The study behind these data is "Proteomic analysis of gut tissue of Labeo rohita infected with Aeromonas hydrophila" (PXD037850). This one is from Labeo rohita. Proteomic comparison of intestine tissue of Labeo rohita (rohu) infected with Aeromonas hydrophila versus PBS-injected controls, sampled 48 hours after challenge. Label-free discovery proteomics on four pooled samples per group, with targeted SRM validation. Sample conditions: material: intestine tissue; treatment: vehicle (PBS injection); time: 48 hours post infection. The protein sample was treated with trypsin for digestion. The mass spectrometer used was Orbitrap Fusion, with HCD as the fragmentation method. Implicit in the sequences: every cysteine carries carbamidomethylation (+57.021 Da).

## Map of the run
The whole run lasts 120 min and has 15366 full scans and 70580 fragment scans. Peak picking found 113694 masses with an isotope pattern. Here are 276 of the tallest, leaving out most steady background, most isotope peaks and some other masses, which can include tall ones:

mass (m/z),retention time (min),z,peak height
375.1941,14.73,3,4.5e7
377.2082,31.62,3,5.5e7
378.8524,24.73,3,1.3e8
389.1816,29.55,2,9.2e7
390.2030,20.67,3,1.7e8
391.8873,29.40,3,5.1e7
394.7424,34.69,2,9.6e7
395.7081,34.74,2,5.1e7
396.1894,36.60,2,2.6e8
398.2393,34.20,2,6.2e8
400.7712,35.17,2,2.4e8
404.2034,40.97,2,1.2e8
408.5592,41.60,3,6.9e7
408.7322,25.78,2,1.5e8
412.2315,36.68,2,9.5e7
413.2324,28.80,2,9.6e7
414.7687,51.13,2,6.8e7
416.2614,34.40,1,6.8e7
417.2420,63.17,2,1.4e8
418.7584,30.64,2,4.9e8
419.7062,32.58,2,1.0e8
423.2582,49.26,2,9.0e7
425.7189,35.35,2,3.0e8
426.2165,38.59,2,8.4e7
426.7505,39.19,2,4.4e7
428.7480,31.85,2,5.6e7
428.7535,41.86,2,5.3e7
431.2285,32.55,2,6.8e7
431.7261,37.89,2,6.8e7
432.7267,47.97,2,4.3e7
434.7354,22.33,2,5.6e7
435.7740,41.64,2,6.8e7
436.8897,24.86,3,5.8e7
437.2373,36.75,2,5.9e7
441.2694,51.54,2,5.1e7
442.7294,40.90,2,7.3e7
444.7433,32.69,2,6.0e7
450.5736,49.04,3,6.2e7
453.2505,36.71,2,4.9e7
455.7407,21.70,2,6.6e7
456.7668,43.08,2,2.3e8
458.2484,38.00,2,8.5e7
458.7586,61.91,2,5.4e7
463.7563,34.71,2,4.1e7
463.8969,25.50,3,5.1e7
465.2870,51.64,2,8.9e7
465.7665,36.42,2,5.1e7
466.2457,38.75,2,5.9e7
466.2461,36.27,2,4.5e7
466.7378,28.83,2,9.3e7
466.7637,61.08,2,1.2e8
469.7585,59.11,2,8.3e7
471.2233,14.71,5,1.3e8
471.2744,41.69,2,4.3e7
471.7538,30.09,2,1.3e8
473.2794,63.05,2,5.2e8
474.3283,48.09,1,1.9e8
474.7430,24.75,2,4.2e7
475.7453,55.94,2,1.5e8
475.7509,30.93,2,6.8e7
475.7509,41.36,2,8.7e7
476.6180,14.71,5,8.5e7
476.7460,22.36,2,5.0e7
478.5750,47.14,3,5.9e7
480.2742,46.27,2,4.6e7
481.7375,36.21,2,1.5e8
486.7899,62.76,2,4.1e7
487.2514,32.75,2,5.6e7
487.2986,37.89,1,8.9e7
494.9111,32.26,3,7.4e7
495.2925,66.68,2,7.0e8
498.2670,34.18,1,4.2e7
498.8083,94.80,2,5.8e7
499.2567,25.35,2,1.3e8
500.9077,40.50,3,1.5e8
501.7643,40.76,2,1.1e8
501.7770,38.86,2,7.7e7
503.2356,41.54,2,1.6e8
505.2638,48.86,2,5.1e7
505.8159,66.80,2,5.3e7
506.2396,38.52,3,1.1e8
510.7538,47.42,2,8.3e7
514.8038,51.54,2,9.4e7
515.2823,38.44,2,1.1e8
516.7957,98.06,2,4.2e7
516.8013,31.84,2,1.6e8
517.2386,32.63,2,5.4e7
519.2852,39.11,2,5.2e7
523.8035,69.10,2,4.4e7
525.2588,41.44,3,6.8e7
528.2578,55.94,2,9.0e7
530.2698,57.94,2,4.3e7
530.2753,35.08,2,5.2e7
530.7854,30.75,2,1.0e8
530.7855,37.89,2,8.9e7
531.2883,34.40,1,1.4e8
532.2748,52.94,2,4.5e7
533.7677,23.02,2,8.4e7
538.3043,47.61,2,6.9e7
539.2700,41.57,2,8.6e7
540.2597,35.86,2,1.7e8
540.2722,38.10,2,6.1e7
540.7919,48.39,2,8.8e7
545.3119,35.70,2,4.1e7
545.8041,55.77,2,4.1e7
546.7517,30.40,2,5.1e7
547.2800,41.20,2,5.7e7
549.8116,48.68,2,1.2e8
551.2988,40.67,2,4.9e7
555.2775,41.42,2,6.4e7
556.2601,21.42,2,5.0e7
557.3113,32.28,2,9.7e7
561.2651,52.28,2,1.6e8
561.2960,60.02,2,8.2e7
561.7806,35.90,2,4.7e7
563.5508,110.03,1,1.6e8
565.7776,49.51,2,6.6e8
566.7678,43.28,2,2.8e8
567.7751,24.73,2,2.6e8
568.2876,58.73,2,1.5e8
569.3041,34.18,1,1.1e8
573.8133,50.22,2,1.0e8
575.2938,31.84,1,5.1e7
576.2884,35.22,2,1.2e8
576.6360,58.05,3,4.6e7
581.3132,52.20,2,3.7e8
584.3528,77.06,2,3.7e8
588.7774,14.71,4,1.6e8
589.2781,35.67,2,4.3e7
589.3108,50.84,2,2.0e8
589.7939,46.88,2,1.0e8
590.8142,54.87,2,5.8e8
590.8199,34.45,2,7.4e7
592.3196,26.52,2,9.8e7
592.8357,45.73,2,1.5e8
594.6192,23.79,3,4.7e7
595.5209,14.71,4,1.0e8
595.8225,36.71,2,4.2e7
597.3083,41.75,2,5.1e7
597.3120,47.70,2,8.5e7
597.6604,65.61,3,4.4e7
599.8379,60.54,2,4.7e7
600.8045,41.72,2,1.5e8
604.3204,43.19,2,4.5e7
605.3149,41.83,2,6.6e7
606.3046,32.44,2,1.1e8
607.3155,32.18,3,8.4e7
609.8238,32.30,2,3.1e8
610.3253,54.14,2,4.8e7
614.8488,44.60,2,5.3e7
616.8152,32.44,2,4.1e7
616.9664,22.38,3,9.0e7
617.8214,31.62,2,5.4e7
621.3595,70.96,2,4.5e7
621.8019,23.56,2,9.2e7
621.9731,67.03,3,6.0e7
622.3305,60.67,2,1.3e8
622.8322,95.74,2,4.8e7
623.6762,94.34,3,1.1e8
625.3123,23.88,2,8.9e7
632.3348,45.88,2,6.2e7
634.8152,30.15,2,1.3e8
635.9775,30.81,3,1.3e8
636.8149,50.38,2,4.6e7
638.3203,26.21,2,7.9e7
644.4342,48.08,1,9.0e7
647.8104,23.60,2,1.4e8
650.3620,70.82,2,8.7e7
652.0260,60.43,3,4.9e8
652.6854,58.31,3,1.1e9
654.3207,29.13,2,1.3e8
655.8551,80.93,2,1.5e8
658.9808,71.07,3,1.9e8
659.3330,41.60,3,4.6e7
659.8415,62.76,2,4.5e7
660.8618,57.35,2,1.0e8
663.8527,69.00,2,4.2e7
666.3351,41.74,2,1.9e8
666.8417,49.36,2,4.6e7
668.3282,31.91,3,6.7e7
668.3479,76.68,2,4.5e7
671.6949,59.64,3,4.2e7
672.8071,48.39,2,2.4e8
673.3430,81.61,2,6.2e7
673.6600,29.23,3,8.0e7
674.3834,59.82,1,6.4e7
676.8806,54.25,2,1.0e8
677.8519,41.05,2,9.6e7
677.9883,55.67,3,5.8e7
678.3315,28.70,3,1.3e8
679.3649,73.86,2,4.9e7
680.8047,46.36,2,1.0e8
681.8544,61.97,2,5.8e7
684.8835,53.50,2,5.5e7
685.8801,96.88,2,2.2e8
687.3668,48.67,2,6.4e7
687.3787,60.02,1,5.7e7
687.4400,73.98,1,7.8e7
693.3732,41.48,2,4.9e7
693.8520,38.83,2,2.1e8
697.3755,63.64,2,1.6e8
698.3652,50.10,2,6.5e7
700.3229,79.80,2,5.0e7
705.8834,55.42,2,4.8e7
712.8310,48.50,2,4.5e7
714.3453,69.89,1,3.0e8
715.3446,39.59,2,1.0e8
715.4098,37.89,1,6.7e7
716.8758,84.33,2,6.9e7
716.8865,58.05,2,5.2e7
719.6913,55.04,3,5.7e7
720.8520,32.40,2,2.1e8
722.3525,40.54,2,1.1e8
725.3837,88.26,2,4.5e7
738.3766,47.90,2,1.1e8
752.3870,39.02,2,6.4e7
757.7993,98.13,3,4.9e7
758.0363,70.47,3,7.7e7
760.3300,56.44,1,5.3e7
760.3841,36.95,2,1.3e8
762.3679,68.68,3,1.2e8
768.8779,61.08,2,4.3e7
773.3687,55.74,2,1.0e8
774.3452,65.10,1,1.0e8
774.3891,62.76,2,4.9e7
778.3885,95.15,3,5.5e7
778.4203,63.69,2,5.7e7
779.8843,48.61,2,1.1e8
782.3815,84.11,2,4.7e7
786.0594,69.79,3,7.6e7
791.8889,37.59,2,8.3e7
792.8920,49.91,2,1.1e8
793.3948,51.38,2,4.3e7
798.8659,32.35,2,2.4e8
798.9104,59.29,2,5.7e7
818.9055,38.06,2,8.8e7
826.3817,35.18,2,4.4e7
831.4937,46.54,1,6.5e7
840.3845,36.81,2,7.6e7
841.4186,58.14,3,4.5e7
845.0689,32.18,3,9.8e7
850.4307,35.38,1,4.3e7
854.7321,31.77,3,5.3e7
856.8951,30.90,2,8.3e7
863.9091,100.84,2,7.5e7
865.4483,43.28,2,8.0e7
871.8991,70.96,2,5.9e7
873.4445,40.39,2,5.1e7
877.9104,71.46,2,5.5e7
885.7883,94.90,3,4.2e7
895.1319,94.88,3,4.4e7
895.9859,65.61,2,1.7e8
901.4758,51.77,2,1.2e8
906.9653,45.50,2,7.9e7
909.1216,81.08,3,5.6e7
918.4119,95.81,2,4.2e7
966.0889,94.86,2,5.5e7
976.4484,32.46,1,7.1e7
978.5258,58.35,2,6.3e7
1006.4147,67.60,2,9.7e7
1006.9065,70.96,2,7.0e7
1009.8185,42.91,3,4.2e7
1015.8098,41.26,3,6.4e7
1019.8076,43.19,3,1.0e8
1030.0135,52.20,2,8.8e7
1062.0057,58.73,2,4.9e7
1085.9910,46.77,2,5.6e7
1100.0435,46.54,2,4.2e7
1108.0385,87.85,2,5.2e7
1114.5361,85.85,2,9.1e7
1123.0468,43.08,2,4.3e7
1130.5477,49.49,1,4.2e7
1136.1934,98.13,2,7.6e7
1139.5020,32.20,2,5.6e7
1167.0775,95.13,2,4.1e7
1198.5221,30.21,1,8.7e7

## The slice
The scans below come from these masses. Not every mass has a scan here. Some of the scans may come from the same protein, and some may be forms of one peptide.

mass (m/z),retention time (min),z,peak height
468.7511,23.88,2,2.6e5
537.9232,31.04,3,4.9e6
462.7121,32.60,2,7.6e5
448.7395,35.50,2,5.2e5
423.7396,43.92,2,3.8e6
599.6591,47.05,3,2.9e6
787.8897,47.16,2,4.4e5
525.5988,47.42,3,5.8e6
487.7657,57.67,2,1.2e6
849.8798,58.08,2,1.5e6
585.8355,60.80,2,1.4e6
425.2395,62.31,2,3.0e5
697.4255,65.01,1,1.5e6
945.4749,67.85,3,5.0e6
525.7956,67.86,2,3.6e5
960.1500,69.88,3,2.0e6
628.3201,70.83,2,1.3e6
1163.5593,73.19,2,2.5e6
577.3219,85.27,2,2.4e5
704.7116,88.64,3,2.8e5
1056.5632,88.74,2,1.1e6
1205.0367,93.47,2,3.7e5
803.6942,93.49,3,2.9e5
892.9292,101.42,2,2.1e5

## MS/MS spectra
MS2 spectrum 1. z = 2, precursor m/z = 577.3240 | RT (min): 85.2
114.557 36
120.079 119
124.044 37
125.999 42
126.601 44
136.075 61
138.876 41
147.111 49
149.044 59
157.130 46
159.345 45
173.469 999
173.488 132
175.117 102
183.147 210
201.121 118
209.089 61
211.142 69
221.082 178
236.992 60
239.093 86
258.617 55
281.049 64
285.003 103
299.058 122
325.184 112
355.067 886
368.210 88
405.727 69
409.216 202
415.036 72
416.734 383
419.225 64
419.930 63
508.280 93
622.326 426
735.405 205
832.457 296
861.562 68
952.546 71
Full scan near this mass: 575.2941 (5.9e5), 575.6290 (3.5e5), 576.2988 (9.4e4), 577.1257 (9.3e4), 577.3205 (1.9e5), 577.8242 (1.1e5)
Fragment annotation: {"y1": 175.117, "y3": 409.216, "y4": 508.280, "y5": 622.326, "y6": 735.405, "y6^2": 368.210, "y7": 832.457, "y7^2": 416.734, "b2": 209.089, "b4": 419.225, "internal PLN": 325.184, "immonium Y": 136.075}
Candidate: [Gln->pyro-Glu]-QPLPLNVAYR (prob. 99%)
From: Interleukin enhancer-binding factor 2 (ROHU_020926, A0A498NBZ6)

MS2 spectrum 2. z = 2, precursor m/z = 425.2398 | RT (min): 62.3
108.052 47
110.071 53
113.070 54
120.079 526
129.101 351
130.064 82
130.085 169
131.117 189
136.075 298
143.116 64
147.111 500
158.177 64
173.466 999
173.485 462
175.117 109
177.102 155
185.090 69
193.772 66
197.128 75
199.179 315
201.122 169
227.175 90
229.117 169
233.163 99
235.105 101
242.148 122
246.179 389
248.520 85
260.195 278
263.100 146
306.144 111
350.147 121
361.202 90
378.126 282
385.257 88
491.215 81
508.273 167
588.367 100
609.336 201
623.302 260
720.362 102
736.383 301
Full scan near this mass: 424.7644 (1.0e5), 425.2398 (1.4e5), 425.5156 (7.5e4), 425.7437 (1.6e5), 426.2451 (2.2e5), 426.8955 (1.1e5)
Fragment annotation: {"y1": 147.111, "y2": 246.179, "y3": 361.202, "y4": 508.273, "y5": 623.302, "y6": 736.383, "b2": 227.175, "y1-H2O": 129.101, "y1-NH3": 130.085, "a2": 199.179, "internal DFD": 378.126, "immonium F": 120.079}
Candidate: ILDFDVK (prob. 99%)
From: HECT-type E3 ubiquitin transferase (H4Q32_015661, A0ABQ8LH23)

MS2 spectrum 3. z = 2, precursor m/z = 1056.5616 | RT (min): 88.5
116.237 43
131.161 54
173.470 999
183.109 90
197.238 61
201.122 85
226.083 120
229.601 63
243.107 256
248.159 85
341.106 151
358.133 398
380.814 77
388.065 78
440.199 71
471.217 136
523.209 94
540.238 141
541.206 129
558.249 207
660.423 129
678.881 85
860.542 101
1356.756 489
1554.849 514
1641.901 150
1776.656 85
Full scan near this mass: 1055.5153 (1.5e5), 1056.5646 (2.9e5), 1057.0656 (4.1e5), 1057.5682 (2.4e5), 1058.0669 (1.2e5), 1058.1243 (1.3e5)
Fragment annotation: {"y2": 248.159, "y6": 660.423, "y8": 860.542, "y13": 1356.756, "y13^2": 678.881, "y15": 1554.849, "y16": 1641.901, "b2": 243.107, "b3": 358.133, "b4": 471.217, "b5": 558.249, "b2-NH3": 226.083, "b3-NH3": 341.106, "b5-H2O": 540.238, "internal LS": 201.122}
Candidate: NQDLSPTPAEQASILSLVTK (prob. 90%)
From: Interleukin enhancer-binding factor 2 (ROHU_020926, A0A498NBZ6)

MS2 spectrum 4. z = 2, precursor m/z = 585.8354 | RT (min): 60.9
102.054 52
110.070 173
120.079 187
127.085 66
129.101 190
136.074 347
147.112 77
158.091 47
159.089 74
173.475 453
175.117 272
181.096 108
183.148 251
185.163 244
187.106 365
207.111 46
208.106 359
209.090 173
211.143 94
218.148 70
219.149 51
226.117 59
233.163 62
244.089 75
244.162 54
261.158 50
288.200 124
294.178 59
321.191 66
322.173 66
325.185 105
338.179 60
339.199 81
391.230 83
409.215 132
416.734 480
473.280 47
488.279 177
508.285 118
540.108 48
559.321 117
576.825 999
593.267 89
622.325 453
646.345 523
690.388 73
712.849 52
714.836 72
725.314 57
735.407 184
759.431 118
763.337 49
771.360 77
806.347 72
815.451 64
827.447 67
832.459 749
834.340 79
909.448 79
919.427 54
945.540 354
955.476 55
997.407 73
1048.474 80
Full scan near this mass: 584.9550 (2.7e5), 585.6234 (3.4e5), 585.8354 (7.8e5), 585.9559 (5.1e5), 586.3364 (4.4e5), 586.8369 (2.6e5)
Relative to scan 1, this peptide measures about 17.02 Da heavier. The peaks in common include scan 1's y1, y3, y4, y5, y6, y7 and y7^2. Moved by the same mass: scan 1's b2 to 226.117.
Fragment annotation: {"y1": 175.117, "y2": 338.179, "y3": 409.215, "y4": 508.285, "y5": 622.325, "y6": 735.407, "y7": 832.459, "y7^2": 416.734, "y8": 945.540, "y8^2": 473.280, "b2": 226.117, "b3": 339.199, "y1-NH3": 158.091, "b2-H2O": 208.106, "b2-NH3": 209.090, "b3-H2O": 321.191, "b3-NH3": 322.173, "b6-NH3": 646.345, "p-H2O^2": 576.825, "internal PL-CO": 183.148, "internal PL": 211.143, "internal PLN": 325.185, "immonium Y": 136.074}
Candidate: QPLPLNVAYR (prob. 99%)
From: Interleukin enhancer-binding factor 2 (ROHU_020926, A0A498NBZ6)

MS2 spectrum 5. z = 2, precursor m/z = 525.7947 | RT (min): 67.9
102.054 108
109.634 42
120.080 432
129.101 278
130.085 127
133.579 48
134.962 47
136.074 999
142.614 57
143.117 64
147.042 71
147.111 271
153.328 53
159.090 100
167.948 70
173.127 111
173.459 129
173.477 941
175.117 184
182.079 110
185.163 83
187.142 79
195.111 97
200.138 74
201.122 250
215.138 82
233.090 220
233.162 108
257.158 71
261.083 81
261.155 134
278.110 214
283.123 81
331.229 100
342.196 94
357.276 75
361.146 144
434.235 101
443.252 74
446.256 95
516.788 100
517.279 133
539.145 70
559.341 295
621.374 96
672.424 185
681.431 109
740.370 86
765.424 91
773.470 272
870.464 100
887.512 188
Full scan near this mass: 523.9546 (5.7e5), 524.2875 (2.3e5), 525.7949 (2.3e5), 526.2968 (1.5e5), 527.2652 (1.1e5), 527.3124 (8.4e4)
Fragment annotation: {"y1": 147.111, "y3": 331.229, "y4": 446.256, "y5": 559.341, "y6": 672.424, "y7": 773.470, "y8": 887.512, "b2": 278.110, "y1-H2O": 129.101, "y1-NH3": 130.085, "y2-H2O": 200.138, "y2-NH3": 201.122, "b2-NH3": 261.083, "b3-H2O": 361.146, "p-H2O^2": 516.788, "p-NH3^2": 517.279, "internal TL-CO": 187.142, "internal TL": 215.138, "internal LLD": 342.196, "immonium Y": 136.074}
Candidate: YNTLLDLAK (prob. 99%)
From: Crystallin J1C (H4Q32_003943, A0ABQ8MX92)

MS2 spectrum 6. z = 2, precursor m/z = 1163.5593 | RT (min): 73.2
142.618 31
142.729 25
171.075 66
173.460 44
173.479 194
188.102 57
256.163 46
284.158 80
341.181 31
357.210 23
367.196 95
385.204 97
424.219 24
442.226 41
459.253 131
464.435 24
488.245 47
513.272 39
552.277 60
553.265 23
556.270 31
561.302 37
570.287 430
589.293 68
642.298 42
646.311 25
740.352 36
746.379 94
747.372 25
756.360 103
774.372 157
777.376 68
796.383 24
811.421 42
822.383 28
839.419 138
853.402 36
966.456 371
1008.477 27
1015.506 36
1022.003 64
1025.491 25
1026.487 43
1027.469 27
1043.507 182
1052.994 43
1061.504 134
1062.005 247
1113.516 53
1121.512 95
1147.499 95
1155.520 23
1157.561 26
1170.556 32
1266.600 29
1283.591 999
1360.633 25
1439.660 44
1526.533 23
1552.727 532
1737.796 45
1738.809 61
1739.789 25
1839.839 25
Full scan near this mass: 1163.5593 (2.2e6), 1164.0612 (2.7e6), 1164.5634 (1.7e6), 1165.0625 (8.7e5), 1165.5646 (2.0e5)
Fragment annotation: {"y5": 513.272, "y6": 570.287, "y8": 796.383, "y9": 853.402, "y10": 966.456, "y11": 1113.516, "y12": 1170.556, "y13": 1283.591, "y13^2": 642.298, "y15": 1439.660, "y16": 1552.727, "y18": 1737.796, "y22^2": 1061.504, "b5": 488.245, "b6": 589.293, "b7": 646.311, "b8": 774.372, "b11": 1043.507, "b14": 1360.633, "y6-H2O": 552.277, "y6-NH3": 553.265, "y22-NH3^2": 1052.994, "b8-H2O": 756.360, "b11-H2O": 1025.491, "b11-NH3": 1026.487, "b18-H2O": 1738.809, "b18-NH3": 1739.789, "a8": 746.379, "a11": 1015.506, "internal P[Oxidation]G": 171.075, "internal P[Oxidation]GL": 284.158, "internal P[Oxidation]GLT": 385.204, "internal P[Oxidation]GLTG": 442.226, "y22^2 iso1": 1062.005}
Candidate: GFP[Oxidation]GLTGQP[Oxidation]GVP[Oxidation]GFP[Oxidation]GPEGPSGPR (prob. 70%) or something else (prob. 30%)
From: Collagen alpha-5(IV) chain-like isoform X2 (ROHU_004517, A0A498NLK2), if the peptide is right

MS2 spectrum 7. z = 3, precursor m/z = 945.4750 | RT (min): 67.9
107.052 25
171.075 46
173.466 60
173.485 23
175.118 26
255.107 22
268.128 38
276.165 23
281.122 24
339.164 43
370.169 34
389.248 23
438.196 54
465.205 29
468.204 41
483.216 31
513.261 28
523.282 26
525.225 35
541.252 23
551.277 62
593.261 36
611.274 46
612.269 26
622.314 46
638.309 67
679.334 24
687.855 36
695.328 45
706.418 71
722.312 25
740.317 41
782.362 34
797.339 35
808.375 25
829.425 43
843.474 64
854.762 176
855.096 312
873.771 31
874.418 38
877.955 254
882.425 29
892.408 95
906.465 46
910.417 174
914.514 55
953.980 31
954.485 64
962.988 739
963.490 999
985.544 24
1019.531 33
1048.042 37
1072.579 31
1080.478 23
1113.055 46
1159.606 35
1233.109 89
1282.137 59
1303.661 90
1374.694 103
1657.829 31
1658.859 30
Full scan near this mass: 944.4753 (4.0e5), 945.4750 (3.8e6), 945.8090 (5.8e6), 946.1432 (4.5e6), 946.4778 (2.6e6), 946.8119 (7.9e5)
Fragment annotation: {"y1": 175.118, "y2": 276.165, "y3": 389.248, "y6": 706.418, "y7": 843.474, "y8": 914.514, "y9": 985.544, "y10": 1072.579, "y11": 1159.606, "y13": 1303.661, "y14": 1374.694, "y14^2": 687.855, "y17": 1657.829, "y17^2": 829.425, "y18^2": 877.955, "y19^2": 906.465, "y20^2": 962.988, "y21^2": 1019.531, "y22^2": 1048.042, "y26^2": 1233.109, "y28^3": 873.771, "b5": 370.169, "b6": 483.216, "b8": 611.274, "b9": 740.317, "b10": 797.339, "b11": 910.417, "b13": 1080.478, "y14-NH3^2": 679.334, "y20-H2O^2": 953.980, "y20-NH3^2": 954.485, "b4-H2O": 255.107, "b6-H2O": 465.205, "b8-H2O": 593.261, "b9-H2O": 722.312, "b11-H2O": 892.408, "a11": 882.425, "internal P[Oxidation]G": 171.075, "internal GPP[Oxidation]": 268.128, "internal PP[Oxidation]GA": 339.164, "internal P[Oxidation]GPP[Oxidation]G": 438.196, "internal PP[Oxidation]GAE": 468.204, "internal PP[Oxidation]GAEG": 525.225, "internal P[Oxidation]GPP[Oxidation]GI": 551.277, "y20^2 iso1": 963.490}
Candidate: GASGPP[Oxidation]GAEGIP[Oxidation]GPP[Oxidation]GIAGSSSAAHGFLITR (prob. 75%) or something else (prob. 25%)
From: Collagen alpha-5(IV) chain-like isoform X2 (ROHU_004517, A0A498NLK2), if the peptide is right

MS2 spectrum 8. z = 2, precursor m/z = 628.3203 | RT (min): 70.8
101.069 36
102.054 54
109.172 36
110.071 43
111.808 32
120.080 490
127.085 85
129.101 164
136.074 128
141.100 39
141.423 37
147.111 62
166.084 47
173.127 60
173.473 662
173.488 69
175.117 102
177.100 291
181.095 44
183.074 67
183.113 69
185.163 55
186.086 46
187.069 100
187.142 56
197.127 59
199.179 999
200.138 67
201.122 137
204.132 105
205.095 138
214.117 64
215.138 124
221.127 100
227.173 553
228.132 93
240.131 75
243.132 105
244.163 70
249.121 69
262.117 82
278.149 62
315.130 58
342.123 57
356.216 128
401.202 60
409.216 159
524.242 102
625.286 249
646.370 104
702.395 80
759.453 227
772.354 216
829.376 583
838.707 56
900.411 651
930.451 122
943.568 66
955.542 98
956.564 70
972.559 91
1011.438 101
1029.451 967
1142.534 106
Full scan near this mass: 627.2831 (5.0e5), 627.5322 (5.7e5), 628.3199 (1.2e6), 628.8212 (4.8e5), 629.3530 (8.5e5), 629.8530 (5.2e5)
Fragment annotation: {"y1": 175.117, "y3": 409.216, "y4": 524.242, "y5": 625.286, "y6": 772.354, "y7": 829.376, "y8": 900.411, "y9": 1029.451, "y10": 1142.534, "b2": 227.173, "b3": 356.216, "y9-H2O": 1011.438, "a2": 199.179, "internal GF-CO": 177.100, "internal GF": 205.095, "internal LE-CO": 215.138, "internal FT-CO": 221.127, "internal LE": 243.132, "internal FT": 249.121, "immonium E": 102.054, "immonium F": 120.080}
Candidate: LLEAGFTDSFR (prob. 99%)
From: DNA-(Apurinic or apyrimidinic site) endonuclease (H4Q32_021898, A0ABQ8MRV7)

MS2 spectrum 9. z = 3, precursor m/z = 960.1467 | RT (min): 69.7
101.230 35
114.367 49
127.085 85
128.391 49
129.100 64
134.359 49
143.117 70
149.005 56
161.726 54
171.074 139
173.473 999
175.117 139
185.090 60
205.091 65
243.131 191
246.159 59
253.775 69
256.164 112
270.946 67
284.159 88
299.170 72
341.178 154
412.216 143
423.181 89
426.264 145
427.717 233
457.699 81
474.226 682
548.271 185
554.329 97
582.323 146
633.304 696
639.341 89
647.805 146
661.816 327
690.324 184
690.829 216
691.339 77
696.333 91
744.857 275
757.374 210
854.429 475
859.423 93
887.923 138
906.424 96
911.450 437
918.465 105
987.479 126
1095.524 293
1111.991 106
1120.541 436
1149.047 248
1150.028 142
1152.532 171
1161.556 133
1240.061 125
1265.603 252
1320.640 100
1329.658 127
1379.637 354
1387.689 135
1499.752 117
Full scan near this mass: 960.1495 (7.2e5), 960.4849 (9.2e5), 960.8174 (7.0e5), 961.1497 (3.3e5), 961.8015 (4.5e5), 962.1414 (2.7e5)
Fragment annotation: {"y1": 175.117, "y4": 474.226, "y7": 757.374, "y8": 854.429, "y8^2": 427.717, "y9": 911.450, "y11": 1095.524, "y11^2": 548.271, "y13": 1265.603, "y13^2": 633.304, "y14^2": 661.816, "y15": 1379.637, "y15^2": 690.324, "y19^2": 859.423, "y20^2": 887.923, "y25^2": 1120.541, "y26^2": 1149.047, "b3": 284.159, "b4": 341.178, "b6": 582.323, "b7": 639.341, "b15": 1329.658, "a2": 143.117, "a3": 256.164, "internal P[Oxidation]G": 171.074, "internal PS": 185.090, "internal GIQ": 299.170, "internal P[Oxidation]GIQ": 412.216, "y15^2 iso1": 690.829}
Candidate: GLP[Oxidation]GIQGPP[Oxidation]GPTGPAGIGGP[Oxidation]GPSGPP[Oxidation]GLP[Oxidation]GER (prob. 65%) or something else (prob. 35%)
From: Collagen alpha-5(IV) chain-like isoform X2 (ROHU_004517, A0A498NLK2), if the peptide is right

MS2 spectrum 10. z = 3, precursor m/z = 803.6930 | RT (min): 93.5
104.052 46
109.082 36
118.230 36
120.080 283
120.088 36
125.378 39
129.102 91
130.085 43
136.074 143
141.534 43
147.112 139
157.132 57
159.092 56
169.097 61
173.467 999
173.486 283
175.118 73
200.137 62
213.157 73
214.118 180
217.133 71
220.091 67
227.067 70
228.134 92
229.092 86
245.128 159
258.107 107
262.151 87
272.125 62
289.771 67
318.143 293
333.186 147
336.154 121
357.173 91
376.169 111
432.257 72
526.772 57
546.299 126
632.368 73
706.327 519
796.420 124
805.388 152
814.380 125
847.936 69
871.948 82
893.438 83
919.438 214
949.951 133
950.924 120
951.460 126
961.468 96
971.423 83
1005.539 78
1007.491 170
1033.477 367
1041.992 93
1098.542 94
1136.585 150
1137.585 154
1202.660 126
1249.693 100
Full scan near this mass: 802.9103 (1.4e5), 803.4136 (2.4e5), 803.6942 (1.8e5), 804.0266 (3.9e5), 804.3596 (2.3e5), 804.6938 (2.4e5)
Fragment annotation: {"y1": 175.118, "y2": 262.151, "y3": 333.186, "y4": 432.257, "y5": 546.299, "y6": 706.327, "y7": 805.388, "y8": 919.438, "y9": 1033.477, "b3": 336.154, "b3-H2O": 318.143, "b8-H2O": 971.423, "internal MPF": 376.169, "immonium M": 104.052, "immonium F": 120.080}
Candidate: FSTMPFMFCNINNVCNVASR (prob. 99%)
From: Collagen alpha-5(IV) chain-like isoform X2 (ROHU_004517, A0A498NLK2)

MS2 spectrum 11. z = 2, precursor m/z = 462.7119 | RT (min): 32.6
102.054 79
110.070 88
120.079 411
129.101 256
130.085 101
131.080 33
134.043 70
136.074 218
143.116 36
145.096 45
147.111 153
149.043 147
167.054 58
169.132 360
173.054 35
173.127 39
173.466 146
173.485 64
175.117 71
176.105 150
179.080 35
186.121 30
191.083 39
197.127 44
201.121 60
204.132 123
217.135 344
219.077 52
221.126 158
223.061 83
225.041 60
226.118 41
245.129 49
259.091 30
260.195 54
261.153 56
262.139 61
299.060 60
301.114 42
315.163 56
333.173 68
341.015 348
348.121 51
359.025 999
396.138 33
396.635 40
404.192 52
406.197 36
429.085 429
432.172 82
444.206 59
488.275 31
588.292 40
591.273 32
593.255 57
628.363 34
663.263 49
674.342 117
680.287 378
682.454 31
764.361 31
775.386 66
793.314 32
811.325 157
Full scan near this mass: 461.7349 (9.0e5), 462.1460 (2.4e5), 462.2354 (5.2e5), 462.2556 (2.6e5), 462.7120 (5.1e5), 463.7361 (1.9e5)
Fragment annotation: {"y1": 147.111, "y2": 204.132, "y3": 333.173, "y5": 593.255, "y6": 680.287, "y7": 811.325, "b2": 245.129, "y1-H2O": 129.101, "y1-NH3": 130.085, "y2-H2O": 186.121, "y3-H2O": 315.163, "y4-H2O": 444.206, "y6-NH3": 663.263, "y7-H2O": 793.314, "a2": 217.135, "internal SME": 348.121, "immonium E": 102.054}
Candidate: IMSMEEGK (prob. 99%)
From: Transposable element Tc1 transposase (H4Q32_000705, A0ABQ8LL45)

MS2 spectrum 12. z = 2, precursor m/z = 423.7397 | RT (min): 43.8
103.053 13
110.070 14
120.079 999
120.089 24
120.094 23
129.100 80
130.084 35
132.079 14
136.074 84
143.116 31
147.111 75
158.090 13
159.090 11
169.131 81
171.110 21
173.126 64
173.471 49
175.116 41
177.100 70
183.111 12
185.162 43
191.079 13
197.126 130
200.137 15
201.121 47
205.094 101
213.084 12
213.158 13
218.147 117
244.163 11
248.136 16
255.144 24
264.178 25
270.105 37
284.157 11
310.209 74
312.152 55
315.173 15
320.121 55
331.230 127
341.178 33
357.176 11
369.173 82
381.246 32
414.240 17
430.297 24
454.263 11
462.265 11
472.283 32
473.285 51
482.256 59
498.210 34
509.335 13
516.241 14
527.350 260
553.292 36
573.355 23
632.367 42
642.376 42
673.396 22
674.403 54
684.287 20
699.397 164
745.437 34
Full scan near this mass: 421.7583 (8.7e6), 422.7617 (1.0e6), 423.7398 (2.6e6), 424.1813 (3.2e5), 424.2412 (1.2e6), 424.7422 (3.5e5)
Fragment annotation: {"y1": 147.111, "y2": 218.147, "y3": 331.230, "y4": 430.297, "y5": 527.350, "y5^2": 264.178, "y6": 642.376, "y7": 699.397, "b2": 205.094, "b3": 320.121, "b5": 516.241, "y1-H2O": 129.100, "y1-NH3": 130.084, "y2-H2O": 200.137, "y2-NH3": 201.121, "a2": 177.100, "internal PV-CO": 169.131, "internal VI-CO": 185.162, "internal PV": 197.126, "internal DP": 213.084, "internal VI": 213.158, "internal GDP": 270.105, "internal PVI": 310.209, "internal DPV": 312.152, "internal GDPV": 369.173, "internal PVIA": 381.246, "immonium F": 120.079}
Candidate: FGDPVIAK (prob. 99%)
From: Transposable element Tc1 transposase (H4Q32_000705, A0ABQ8LL45)

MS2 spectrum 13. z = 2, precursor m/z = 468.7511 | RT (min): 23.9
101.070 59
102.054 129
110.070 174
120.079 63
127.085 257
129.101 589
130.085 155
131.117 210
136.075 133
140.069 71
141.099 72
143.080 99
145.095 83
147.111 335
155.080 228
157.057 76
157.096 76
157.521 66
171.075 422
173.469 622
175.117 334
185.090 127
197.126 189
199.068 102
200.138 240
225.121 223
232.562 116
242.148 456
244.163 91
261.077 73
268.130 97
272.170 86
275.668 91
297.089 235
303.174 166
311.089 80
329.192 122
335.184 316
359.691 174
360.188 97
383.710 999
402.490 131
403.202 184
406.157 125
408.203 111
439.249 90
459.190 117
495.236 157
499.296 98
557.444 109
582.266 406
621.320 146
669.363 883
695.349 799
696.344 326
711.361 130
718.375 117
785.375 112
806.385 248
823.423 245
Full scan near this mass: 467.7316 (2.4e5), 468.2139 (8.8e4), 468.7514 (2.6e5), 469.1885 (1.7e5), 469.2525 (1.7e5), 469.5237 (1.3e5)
Fragment annotation: {"y1": 147.111, "y4": 408.203, "y5": 495.236, "y6": 582.266, "y7": 695.349, "b2": 242.148, "y1-H2O": 129.101, "y1-NH3": 130.085, "y8-NH3": 806.385, "y8-H2O^2": 403.202, "b2-NH3": 225.121, "immonium Q": 101.070}
Candidate: LQISSSSSK (prob. 90%)
From: Transposable element Tc1 transposase (H4Q32_000705, A0ABQ8LL45)

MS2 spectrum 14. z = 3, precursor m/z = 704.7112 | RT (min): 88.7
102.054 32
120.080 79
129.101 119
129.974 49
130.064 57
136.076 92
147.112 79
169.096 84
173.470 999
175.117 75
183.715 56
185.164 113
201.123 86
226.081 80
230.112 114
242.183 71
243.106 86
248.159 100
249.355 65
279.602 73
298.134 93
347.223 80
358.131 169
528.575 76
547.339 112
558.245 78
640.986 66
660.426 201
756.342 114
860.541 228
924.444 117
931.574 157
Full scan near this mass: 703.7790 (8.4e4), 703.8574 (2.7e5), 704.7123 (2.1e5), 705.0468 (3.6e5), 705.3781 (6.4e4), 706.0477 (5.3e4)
Same neutral mass as scan 3, in a different charge state and at about the same time. Shared peaks include that scan's b2, b3, b5, y2, y6 and y8.
Fragment annotation: {"y1": 147.112, "y2": 248.159, "y3": 347.223, "y5": 547.339, "y6": 660.426, "y8": 860.541, "y9": 931.574, "b2": 243.106, "b3": 358.131, "b5": 558.245, "b7": 756.342, "b9": 924.444, "y1-H2O": 129.101, "b2-NH3": 226.081, "internal PA": 169.096, "internal LS": 201.123, "internal PAE": 298.134, "immonium E": 102.054}
Candidate: NQDLSPTPAEQASILSLVTK (prob. 99%)
From: Interleukin enhancer-binding factor 2 (ROHU_020926, A0A498NBZ6)

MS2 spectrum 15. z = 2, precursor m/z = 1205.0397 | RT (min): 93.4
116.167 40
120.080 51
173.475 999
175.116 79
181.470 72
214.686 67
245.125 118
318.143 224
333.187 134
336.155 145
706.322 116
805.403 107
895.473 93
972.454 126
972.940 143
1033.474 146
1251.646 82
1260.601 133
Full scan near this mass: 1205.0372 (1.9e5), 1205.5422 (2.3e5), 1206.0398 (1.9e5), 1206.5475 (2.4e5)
Same neutral mass as scan 10, in a different charge state and at about the same time. The peaks in common include that scan's b3, y1, y3, y6, y7 and y9.
Fragment annotation: {"y1": 175.116, "y3": 333.187, "y6": 706.322, "y7": 805.403, "y9": 1033.474, "y11": 1260.601, "b3": 336.155, "y2-NH3": 245.125, "b3-H2O": 318.143, "immonium F": 120.080}
Candidate: FSTMPFMFCNINNVCNVASR (prob. 90%)
From: Collagen alpha-5(IV) chain-like isoform X2 (ROHU_004517, A0A498NLK2)

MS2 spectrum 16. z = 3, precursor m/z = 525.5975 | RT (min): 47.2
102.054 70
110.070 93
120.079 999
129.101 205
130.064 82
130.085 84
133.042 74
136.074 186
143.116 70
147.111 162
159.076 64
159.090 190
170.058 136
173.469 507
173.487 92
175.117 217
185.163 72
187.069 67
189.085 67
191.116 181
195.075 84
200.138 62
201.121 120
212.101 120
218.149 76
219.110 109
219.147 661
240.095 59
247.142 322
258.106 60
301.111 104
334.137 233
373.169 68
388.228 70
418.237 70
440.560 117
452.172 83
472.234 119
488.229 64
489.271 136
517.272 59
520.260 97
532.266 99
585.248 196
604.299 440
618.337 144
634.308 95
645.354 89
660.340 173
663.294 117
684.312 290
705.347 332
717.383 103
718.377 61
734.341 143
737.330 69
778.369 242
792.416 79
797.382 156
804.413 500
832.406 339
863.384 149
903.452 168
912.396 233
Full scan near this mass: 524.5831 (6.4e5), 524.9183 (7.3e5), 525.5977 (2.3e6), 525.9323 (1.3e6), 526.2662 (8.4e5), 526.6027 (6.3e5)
Fragment annotation: {"y1": 147.111, "y5": 618.337, "y6": 778.369, "b3": 373.169, "b5": 585.248, "b6": 684.312, "y1-H2O": 129.101, "y1-NH3": 130.085, "y4-NH3": 488.229, "immonium E": 102.054, "immonium C(cam)": 133.042}
Candidate: KEDPDVLCLQETK (prob. 90%)
From: DNA-(Apurinic or apyrimidinic site) endonuclease (H4Q32_021898, A0ABQ8MRV7)

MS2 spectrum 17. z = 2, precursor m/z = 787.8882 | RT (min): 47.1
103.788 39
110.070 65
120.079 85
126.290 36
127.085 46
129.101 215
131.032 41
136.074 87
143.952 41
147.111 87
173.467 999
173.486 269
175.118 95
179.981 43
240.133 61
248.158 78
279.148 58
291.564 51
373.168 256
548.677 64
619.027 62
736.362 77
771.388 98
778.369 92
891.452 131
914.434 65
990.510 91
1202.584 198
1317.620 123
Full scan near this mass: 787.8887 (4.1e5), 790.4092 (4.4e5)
Same neutral mass as scan 16, at another charge and at about the same time. The peaks in common include that scan's b3, y1 and y6.
Fragment annotation: {"y1": 147.111, "y2": 248.158, "y6": 778.369, "y7": 891.452, "y8": 990.510, "y11": 1317.620, "b3": 373.168, "y1-H2O": 129.101, "b2-H2O": 240.133}
Candidate: KEDPDVLCLQETK (prob. 99%)
From: DNA-(Apurinic or apyrimidinic site) endonuclease (H4Q32_021898, A0ABQ8MRV7)

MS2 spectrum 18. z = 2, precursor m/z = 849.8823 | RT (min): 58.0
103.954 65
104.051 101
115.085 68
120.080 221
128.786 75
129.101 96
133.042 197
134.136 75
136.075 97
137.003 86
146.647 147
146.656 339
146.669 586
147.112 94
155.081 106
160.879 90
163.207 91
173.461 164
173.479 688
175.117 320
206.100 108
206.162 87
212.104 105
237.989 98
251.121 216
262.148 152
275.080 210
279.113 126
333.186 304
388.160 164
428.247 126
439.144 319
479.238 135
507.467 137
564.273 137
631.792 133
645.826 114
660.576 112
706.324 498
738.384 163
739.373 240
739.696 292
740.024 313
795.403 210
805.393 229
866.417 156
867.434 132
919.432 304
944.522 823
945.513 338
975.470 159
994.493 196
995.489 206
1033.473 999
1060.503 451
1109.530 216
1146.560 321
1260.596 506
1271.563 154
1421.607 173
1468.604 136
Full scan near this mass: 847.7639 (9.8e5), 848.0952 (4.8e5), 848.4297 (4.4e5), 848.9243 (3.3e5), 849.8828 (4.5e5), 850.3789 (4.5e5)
Against scan 10, this peptide measures about 710.31 Da lighter. Shared peaks include that scan's y1, y2, y3, y6, y7, y8 and y9.
Fragment annotation: {"y1": 175.117, "y2": 262.148, "y3": 333.186, "y6": 706.324, "y7": 805.393, "y8": 919.432, "y9": 1033.473, "y10": 1146.560, "y11": 1260.596, "b2": 279.113, "b3": 439.144, "a2": 251.121, "internal CNI": 388.160, "immonium M": 104.051, "immonium F": 120.080, "immonium C(cam)": 133.042}
Candidate: MFCNINNVCNVASR (prob. 99%)
From: Collagen alpha-5(IV) chain-like isoform X2 (ROHU_004517, A0A498NLK2)

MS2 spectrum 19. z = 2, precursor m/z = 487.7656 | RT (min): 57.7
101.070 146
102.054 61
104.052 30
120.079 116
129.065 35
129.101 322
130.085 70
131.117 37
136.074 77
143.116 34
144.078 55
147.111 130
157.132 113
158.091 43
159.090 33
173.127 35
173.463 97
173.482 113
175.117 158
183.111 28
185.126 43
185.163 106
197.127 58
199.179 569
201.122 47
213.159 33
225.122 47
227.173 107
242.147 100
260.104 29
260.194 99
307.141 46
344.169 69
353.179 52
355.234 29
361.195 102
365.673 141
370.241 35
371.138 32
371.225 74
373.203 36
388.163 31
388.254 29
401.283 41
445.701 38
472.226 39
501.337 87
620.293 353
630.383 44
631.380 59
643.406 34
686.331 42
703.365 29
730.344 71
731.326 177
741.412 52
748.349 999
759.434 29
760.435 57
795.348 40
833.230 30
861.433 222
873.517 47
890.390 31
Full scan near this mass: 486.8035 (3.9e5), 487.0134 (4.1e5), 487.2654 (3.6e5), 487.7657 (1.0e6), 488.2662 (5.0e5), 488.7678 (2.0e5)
Fragment annotation: {"y1": 175.117, "y2": 361.195, "y4": 620.293, "y5": 748.349, "y6": 861.433, "b2": 227.173, "b3": 355.234, "y1-NH3": 158.091, "y2-NH3": 344.169, "y3-NH3": 472.226, "y5-NH3": 731.326, "a2": 199.179, "internal IQ": 242.147, "internal QM": 260.104, "internal QMQ": 388.163, "immonium Q": 101.070, "immonium M": 104.052, "immonium W": 159.090}
Candidate: IIQMQWR (prob. 85%) or something else (prob. 15%)
From: Transposable element Tc1 transposase (H4Q32_000705, A0ABQ8LL45)

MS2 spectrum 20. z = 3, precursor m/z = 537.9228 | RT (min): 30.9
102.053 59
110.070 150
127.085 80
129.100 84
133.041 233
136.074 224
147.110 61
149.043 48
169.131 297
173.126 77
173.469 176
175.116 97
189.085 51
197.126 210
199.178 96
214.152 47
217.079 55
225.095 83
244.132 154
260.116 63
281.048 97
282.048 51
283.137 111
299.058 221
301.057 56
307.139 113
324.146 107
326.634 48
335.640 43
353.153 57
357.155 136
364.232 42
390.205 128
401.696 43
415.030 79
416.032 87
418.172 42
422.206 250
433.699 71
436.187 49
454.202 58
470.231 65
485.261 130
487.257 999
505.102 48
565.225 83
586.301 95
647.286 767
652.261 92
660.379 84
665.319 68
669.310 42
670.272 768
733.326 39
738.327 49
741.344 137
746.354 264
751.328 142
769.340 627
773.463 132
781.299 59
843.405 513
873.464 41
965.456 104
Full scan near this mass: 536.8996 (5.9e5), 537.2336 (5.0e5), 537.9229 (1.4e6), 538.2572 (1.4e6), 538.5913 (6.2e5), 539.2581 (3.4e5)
Fragment annotation: {"y1": 175.116, "y4": 390.205, "y5": 487.257, "y5^2": 244.132, "y6": 647.286, "y6^2": 324.146, "y7": 746.354, "y8": 843.405, "y8^2": 422.206, "b2": 225.095, "b3": 353.153, "b4": 454.202, "b6": 670.272, "b6^2": 335.640, "b7": 769.340, "b8^2": 433.699, "b9": 965.456, "y5-NH3": 470.231, "b4-H2O": 436.187, "b6-H2O": 652.261, "b6-H2O^2": 326.634, "b7-H2O": 751.328, "a7": 741.344, "internal VP-CO": 169.131, "internal TD-CO": 189.085, "internal VP": 197.126, "internal TD": 217.079, "internal PVC": 357.155, "immonium H": 110.070, "immonium C(cam)": 133.041}
Candidate: HSQTTDVPVCPGGTR (prob. 99%)
From: Collagen alpha-5(IV) chain-like isoform X2 (ROHU_004517, A0A498NLK2)

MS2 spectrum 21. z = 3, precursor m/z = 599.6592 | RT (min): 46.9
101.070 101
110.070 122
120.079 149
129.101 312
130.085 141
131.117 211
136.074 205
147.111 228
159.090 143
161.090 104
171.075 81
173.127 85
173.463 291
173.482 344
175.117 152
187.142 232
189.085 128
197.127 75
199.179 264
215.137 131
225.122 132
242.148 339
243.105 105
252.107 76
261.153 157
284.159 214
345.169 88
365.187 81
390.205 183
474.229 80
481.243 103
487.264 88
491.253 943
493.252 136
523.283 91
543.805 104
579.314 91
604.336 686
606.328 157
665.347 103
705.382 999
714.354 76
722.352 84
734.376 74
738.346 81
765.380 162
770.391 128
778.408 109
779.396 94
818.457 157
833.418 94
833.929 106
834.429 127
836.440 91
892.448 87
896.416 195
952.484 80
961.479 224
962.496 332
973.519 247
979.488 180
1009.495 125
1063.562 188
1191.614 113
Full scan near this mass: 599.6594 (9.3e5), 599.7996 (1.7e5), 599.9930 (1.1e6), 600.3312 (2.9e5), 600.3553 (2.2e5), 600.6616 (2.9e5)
Fragment annotation: {"y1": 175.117, "y3": 390.205, "y4": 491.253, "y5": 604.336, "y6": 705.382, "y7": 818.457, "y10": 1063.562, "y11": 1191.614, "y14^2": 778.408, "b2": 242.148, "b5": 606.328, "b8": 892.448, "b9": 979.488, "y4-NH3": 474.229, "y10-H2O^2": 523.283, "y15-NH3^2": 833.929, "b2-NH3": 225.122, "b9-H2O": 961.479, "b9-H2O^2": 481.243, "internal LT-CO": 187.142, "internal LT-H2O": 197.127, "internal LT": 215.137, "internal NH": 252.107, "internal LNH": 365.187, "immonium Q": 101.070, "immonium H": 110.070, "y15-NH3^2 iso1": 834.429}
Candidate: LQLNHQTGSLTITNTR (prob. 99%)
From: Transposable element Tc1 transposase (H4Q32_000705, A0ABQ8LL45)

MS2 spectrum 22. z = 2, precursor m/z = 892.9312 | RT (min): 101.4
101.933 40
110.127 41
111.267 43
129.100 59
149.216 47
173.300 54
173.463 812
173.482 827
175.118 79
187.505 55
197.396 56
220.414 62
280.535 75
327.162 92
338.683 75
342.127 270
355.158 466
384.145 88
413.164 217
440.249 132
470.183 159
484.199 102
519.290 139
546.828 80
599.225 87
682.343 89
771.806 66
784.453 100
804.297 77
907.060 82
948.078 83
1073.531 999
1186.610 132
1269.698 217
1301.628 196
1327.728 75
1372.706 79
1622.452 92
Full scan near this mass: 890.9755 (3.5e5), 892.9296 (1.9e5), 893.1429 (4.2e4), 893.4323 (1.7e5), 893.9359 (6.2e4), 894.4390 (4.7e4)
Fragment annotation: {"y1": 175.118, "y5": 519.290, "y6": 682.343, "y9": 1073.531, "y10": 1186.610, "y11": 1301.628, "y12": 1372.706, "b3": 342.127, "b4": 413.164, "b5": 484.199, "b6": 599.225, "internal DPAA": 355.158}
Candidate: [Acetyl]-SDPAADLPFFYGSISR (prob. 99%)
From: non-specific protein-tyrosine kinase (H4Q32_007419, A0ABQ8MG99)

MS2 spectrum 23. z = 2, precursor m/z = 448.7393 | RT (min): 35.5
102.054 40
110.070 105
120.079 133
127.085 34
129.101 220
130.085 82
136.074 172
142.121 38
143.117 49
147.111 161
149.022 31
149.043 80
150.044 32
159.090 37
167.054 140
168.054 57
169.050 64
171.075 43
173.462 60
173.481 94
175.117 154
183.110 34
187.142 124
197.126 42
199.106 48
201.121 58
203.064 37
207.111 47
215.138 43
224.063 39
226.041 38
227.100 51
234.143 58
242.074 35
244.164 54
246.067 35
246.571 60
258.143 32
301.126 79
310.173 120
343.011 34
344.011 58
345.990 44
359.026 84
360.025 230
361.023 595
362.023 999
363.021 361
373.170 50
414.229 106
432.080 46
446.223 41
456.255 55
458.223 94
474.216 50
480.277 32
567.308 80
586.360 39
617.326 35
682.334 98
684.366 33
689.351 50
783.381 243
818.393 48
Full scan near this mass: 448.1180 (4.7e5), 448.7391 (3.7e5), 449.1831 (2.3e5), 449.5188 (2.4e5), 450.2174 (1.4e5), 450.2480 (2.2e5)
Fragment annotation: {"y1": 147.111, "y2": 310.173, "y4": 480.277, "y5": 567.308, "y6": 682.334, "y7": 783.381, "b2": 215.138, "b5": 474.216, "y1-H2O": 129.101, "y1-NH3": 130.085, "b2-H2O": 197.126, "a2": 187.142, "a5": 446.223, "immonium Y": 136.074}
Candidate: ITDSGLYK (prob. 99%)
From: a variant or close relative of Transposable element Tc1 transposase (H4Q32_000705, A0ABQ8LL45)

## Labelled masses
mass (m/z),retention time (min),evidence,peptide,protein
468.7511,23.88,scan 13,LQISSSSSK,Transposable element Tc1 transposase (A0ABQ8LL45)
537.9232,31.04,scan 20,HSQTTDVPVCPGGTR,Collagen alpha-5(IV) chain-like isoform X2 (A0A498NLK2)
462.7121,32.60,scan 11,IMSMEEGK,Transposable element Tc1 transposase (A0ABQ8LL45)
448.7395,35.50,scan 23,ITDSGLYK,a variant or close relative of Transposable element Tc1 transposase (A0ABQ8LL45)
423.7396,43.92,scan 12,FGDPVIAK,Transposable element Tc1 transposase (A0ABQ8LL45)
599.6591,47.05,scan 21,LQLNHQTGSLTITNTR,Transposable element Tc1 transposase (A0ABQ8LL45)
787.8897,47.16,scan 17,KEDPDVLCLQETK,DNA-(Apurinic or apyrimidinic site) endonuclease (A0ABQ8MRV7)
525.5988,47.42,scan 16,KEDPDVLCLQETK,DNA-(Apurinic or apyrimidinic site) endonuclease (A0ABQ8MRV7)
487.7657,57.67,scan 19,IIQMQWR,Transposable element Tc1 transposase (A0ABQ8LL45)
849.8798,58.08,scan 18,MFCNINNVCNVASR,Collagen alpha-5(IV) chain-like isoform X2 (A0A498NLK2)
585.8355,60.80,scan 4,QPLPLNVAYR,Interleukin enhancer-binding factor 2 (A0A498NBZ6)
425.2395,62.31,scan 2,ILDFDVK,HECT-type E3 ubiquitin transferase (A0ABQ8LH23)
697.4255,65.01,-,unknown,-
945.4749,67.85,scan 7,GASGPP[Oxidation]GAEGIP[Oxidation]GPP[Oxidation]GIAGSSSAAHGFLITR (uncertain),"Collagen alpha-5(IV) chain-like isoform X2 (A0A498NLK2), if the peptide is right"
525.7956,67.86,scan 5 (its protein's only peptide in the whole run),YNTLLDLAK,Crystallin J1C (A0ABQ8MX92) (rests on one peptide)
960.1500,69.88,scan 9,GLP[Oxidation]GIQGPP[Oxidation]GPTGPAGIGGP[Oxidation]GPSGPP[Oxidation]GLP[Oxidation]GER (uncertain),"Collagen alpha-5(IV) chain-like isoform X2 (A0A498NLK2), if the peptide is right"
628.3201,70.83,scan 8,LLEAGFTDSFR,DNA-(Apurinic or apyrimidinic site) endonuclease (A0ABQ8MRV7)
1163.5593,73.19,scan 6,GFP[Oxidation]GLTGQP[Oxidation]GVP[Oxidation]GFP[Oxidation]GPEGPSGPR (uncertain),"Collagen alpha-5(IV) chain-like isoform X2 (A0A498NLK2), if the peptide is right"
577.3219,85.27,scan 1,[Gln->pyro-Glu]-QPLPLNVAYR,Interleukin enhancer-binding factor 2 (A0A498NBZ6)
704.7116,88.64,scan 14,NQDLSPTPAEQASILSLVTK,Interleukin enhancer-binding factor 2 (A0A498NBZ6)
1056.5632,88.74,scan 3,NQDLSPTPAEQASILSLVTK,Interleukin enhancer-binding factor 2 (A0A498NBZ6)
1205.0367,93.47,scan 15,FSTMPFMFCNINNVCNVASR,Collagen alpha-5(IV) chain-like isoform X2 (A0A498NLK2)
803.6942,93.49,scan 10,FSTMPFMFCNINNVCNVASR,Collagen alpha-5(IV) chain-like isoform X2 (A0A498NLK2)
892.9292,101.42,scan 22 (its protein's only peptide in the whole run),[Acetyl]-SDPAADLPFFYGSISR,non-specific protein-tyrosine kinase (A0ABQ8MG99) (rests on one peptide)

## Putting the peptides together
- Scans 1, 3, 4 and 14: 2 peptides of Interleukin enhancer-binding factor 2 (ROHU_020926, A0A498NBZ6). These scans cover residues 41-60 and 240-249 of its 367 residues.
- Scans 8, 16 and 17: 2 peptides of DNA-(Apurinic or apyrimidinic site) endonuclease (H4Q32_021898, A0ABQ8MRV7). These scans cover residues 79-91 and 236-246 of its 310 residues.
- Scans 10, 15, 18 and 20: 3 peptides of Collagen alpha-5(IV) chain-like isoform X2 (ROHU_004517, A0A498NLK2). These scans cover residues 1410-1424 and 1456-1475 of its 1628 residues. Scans 6, 7 and 9 may belong here too.
- Scans 11, 12, 13, 19, 21 and 23: 6 peptides of Transposable element Tc1 transposase (H4Q32_000705, A0ABQ8LL45) or of its close relatives.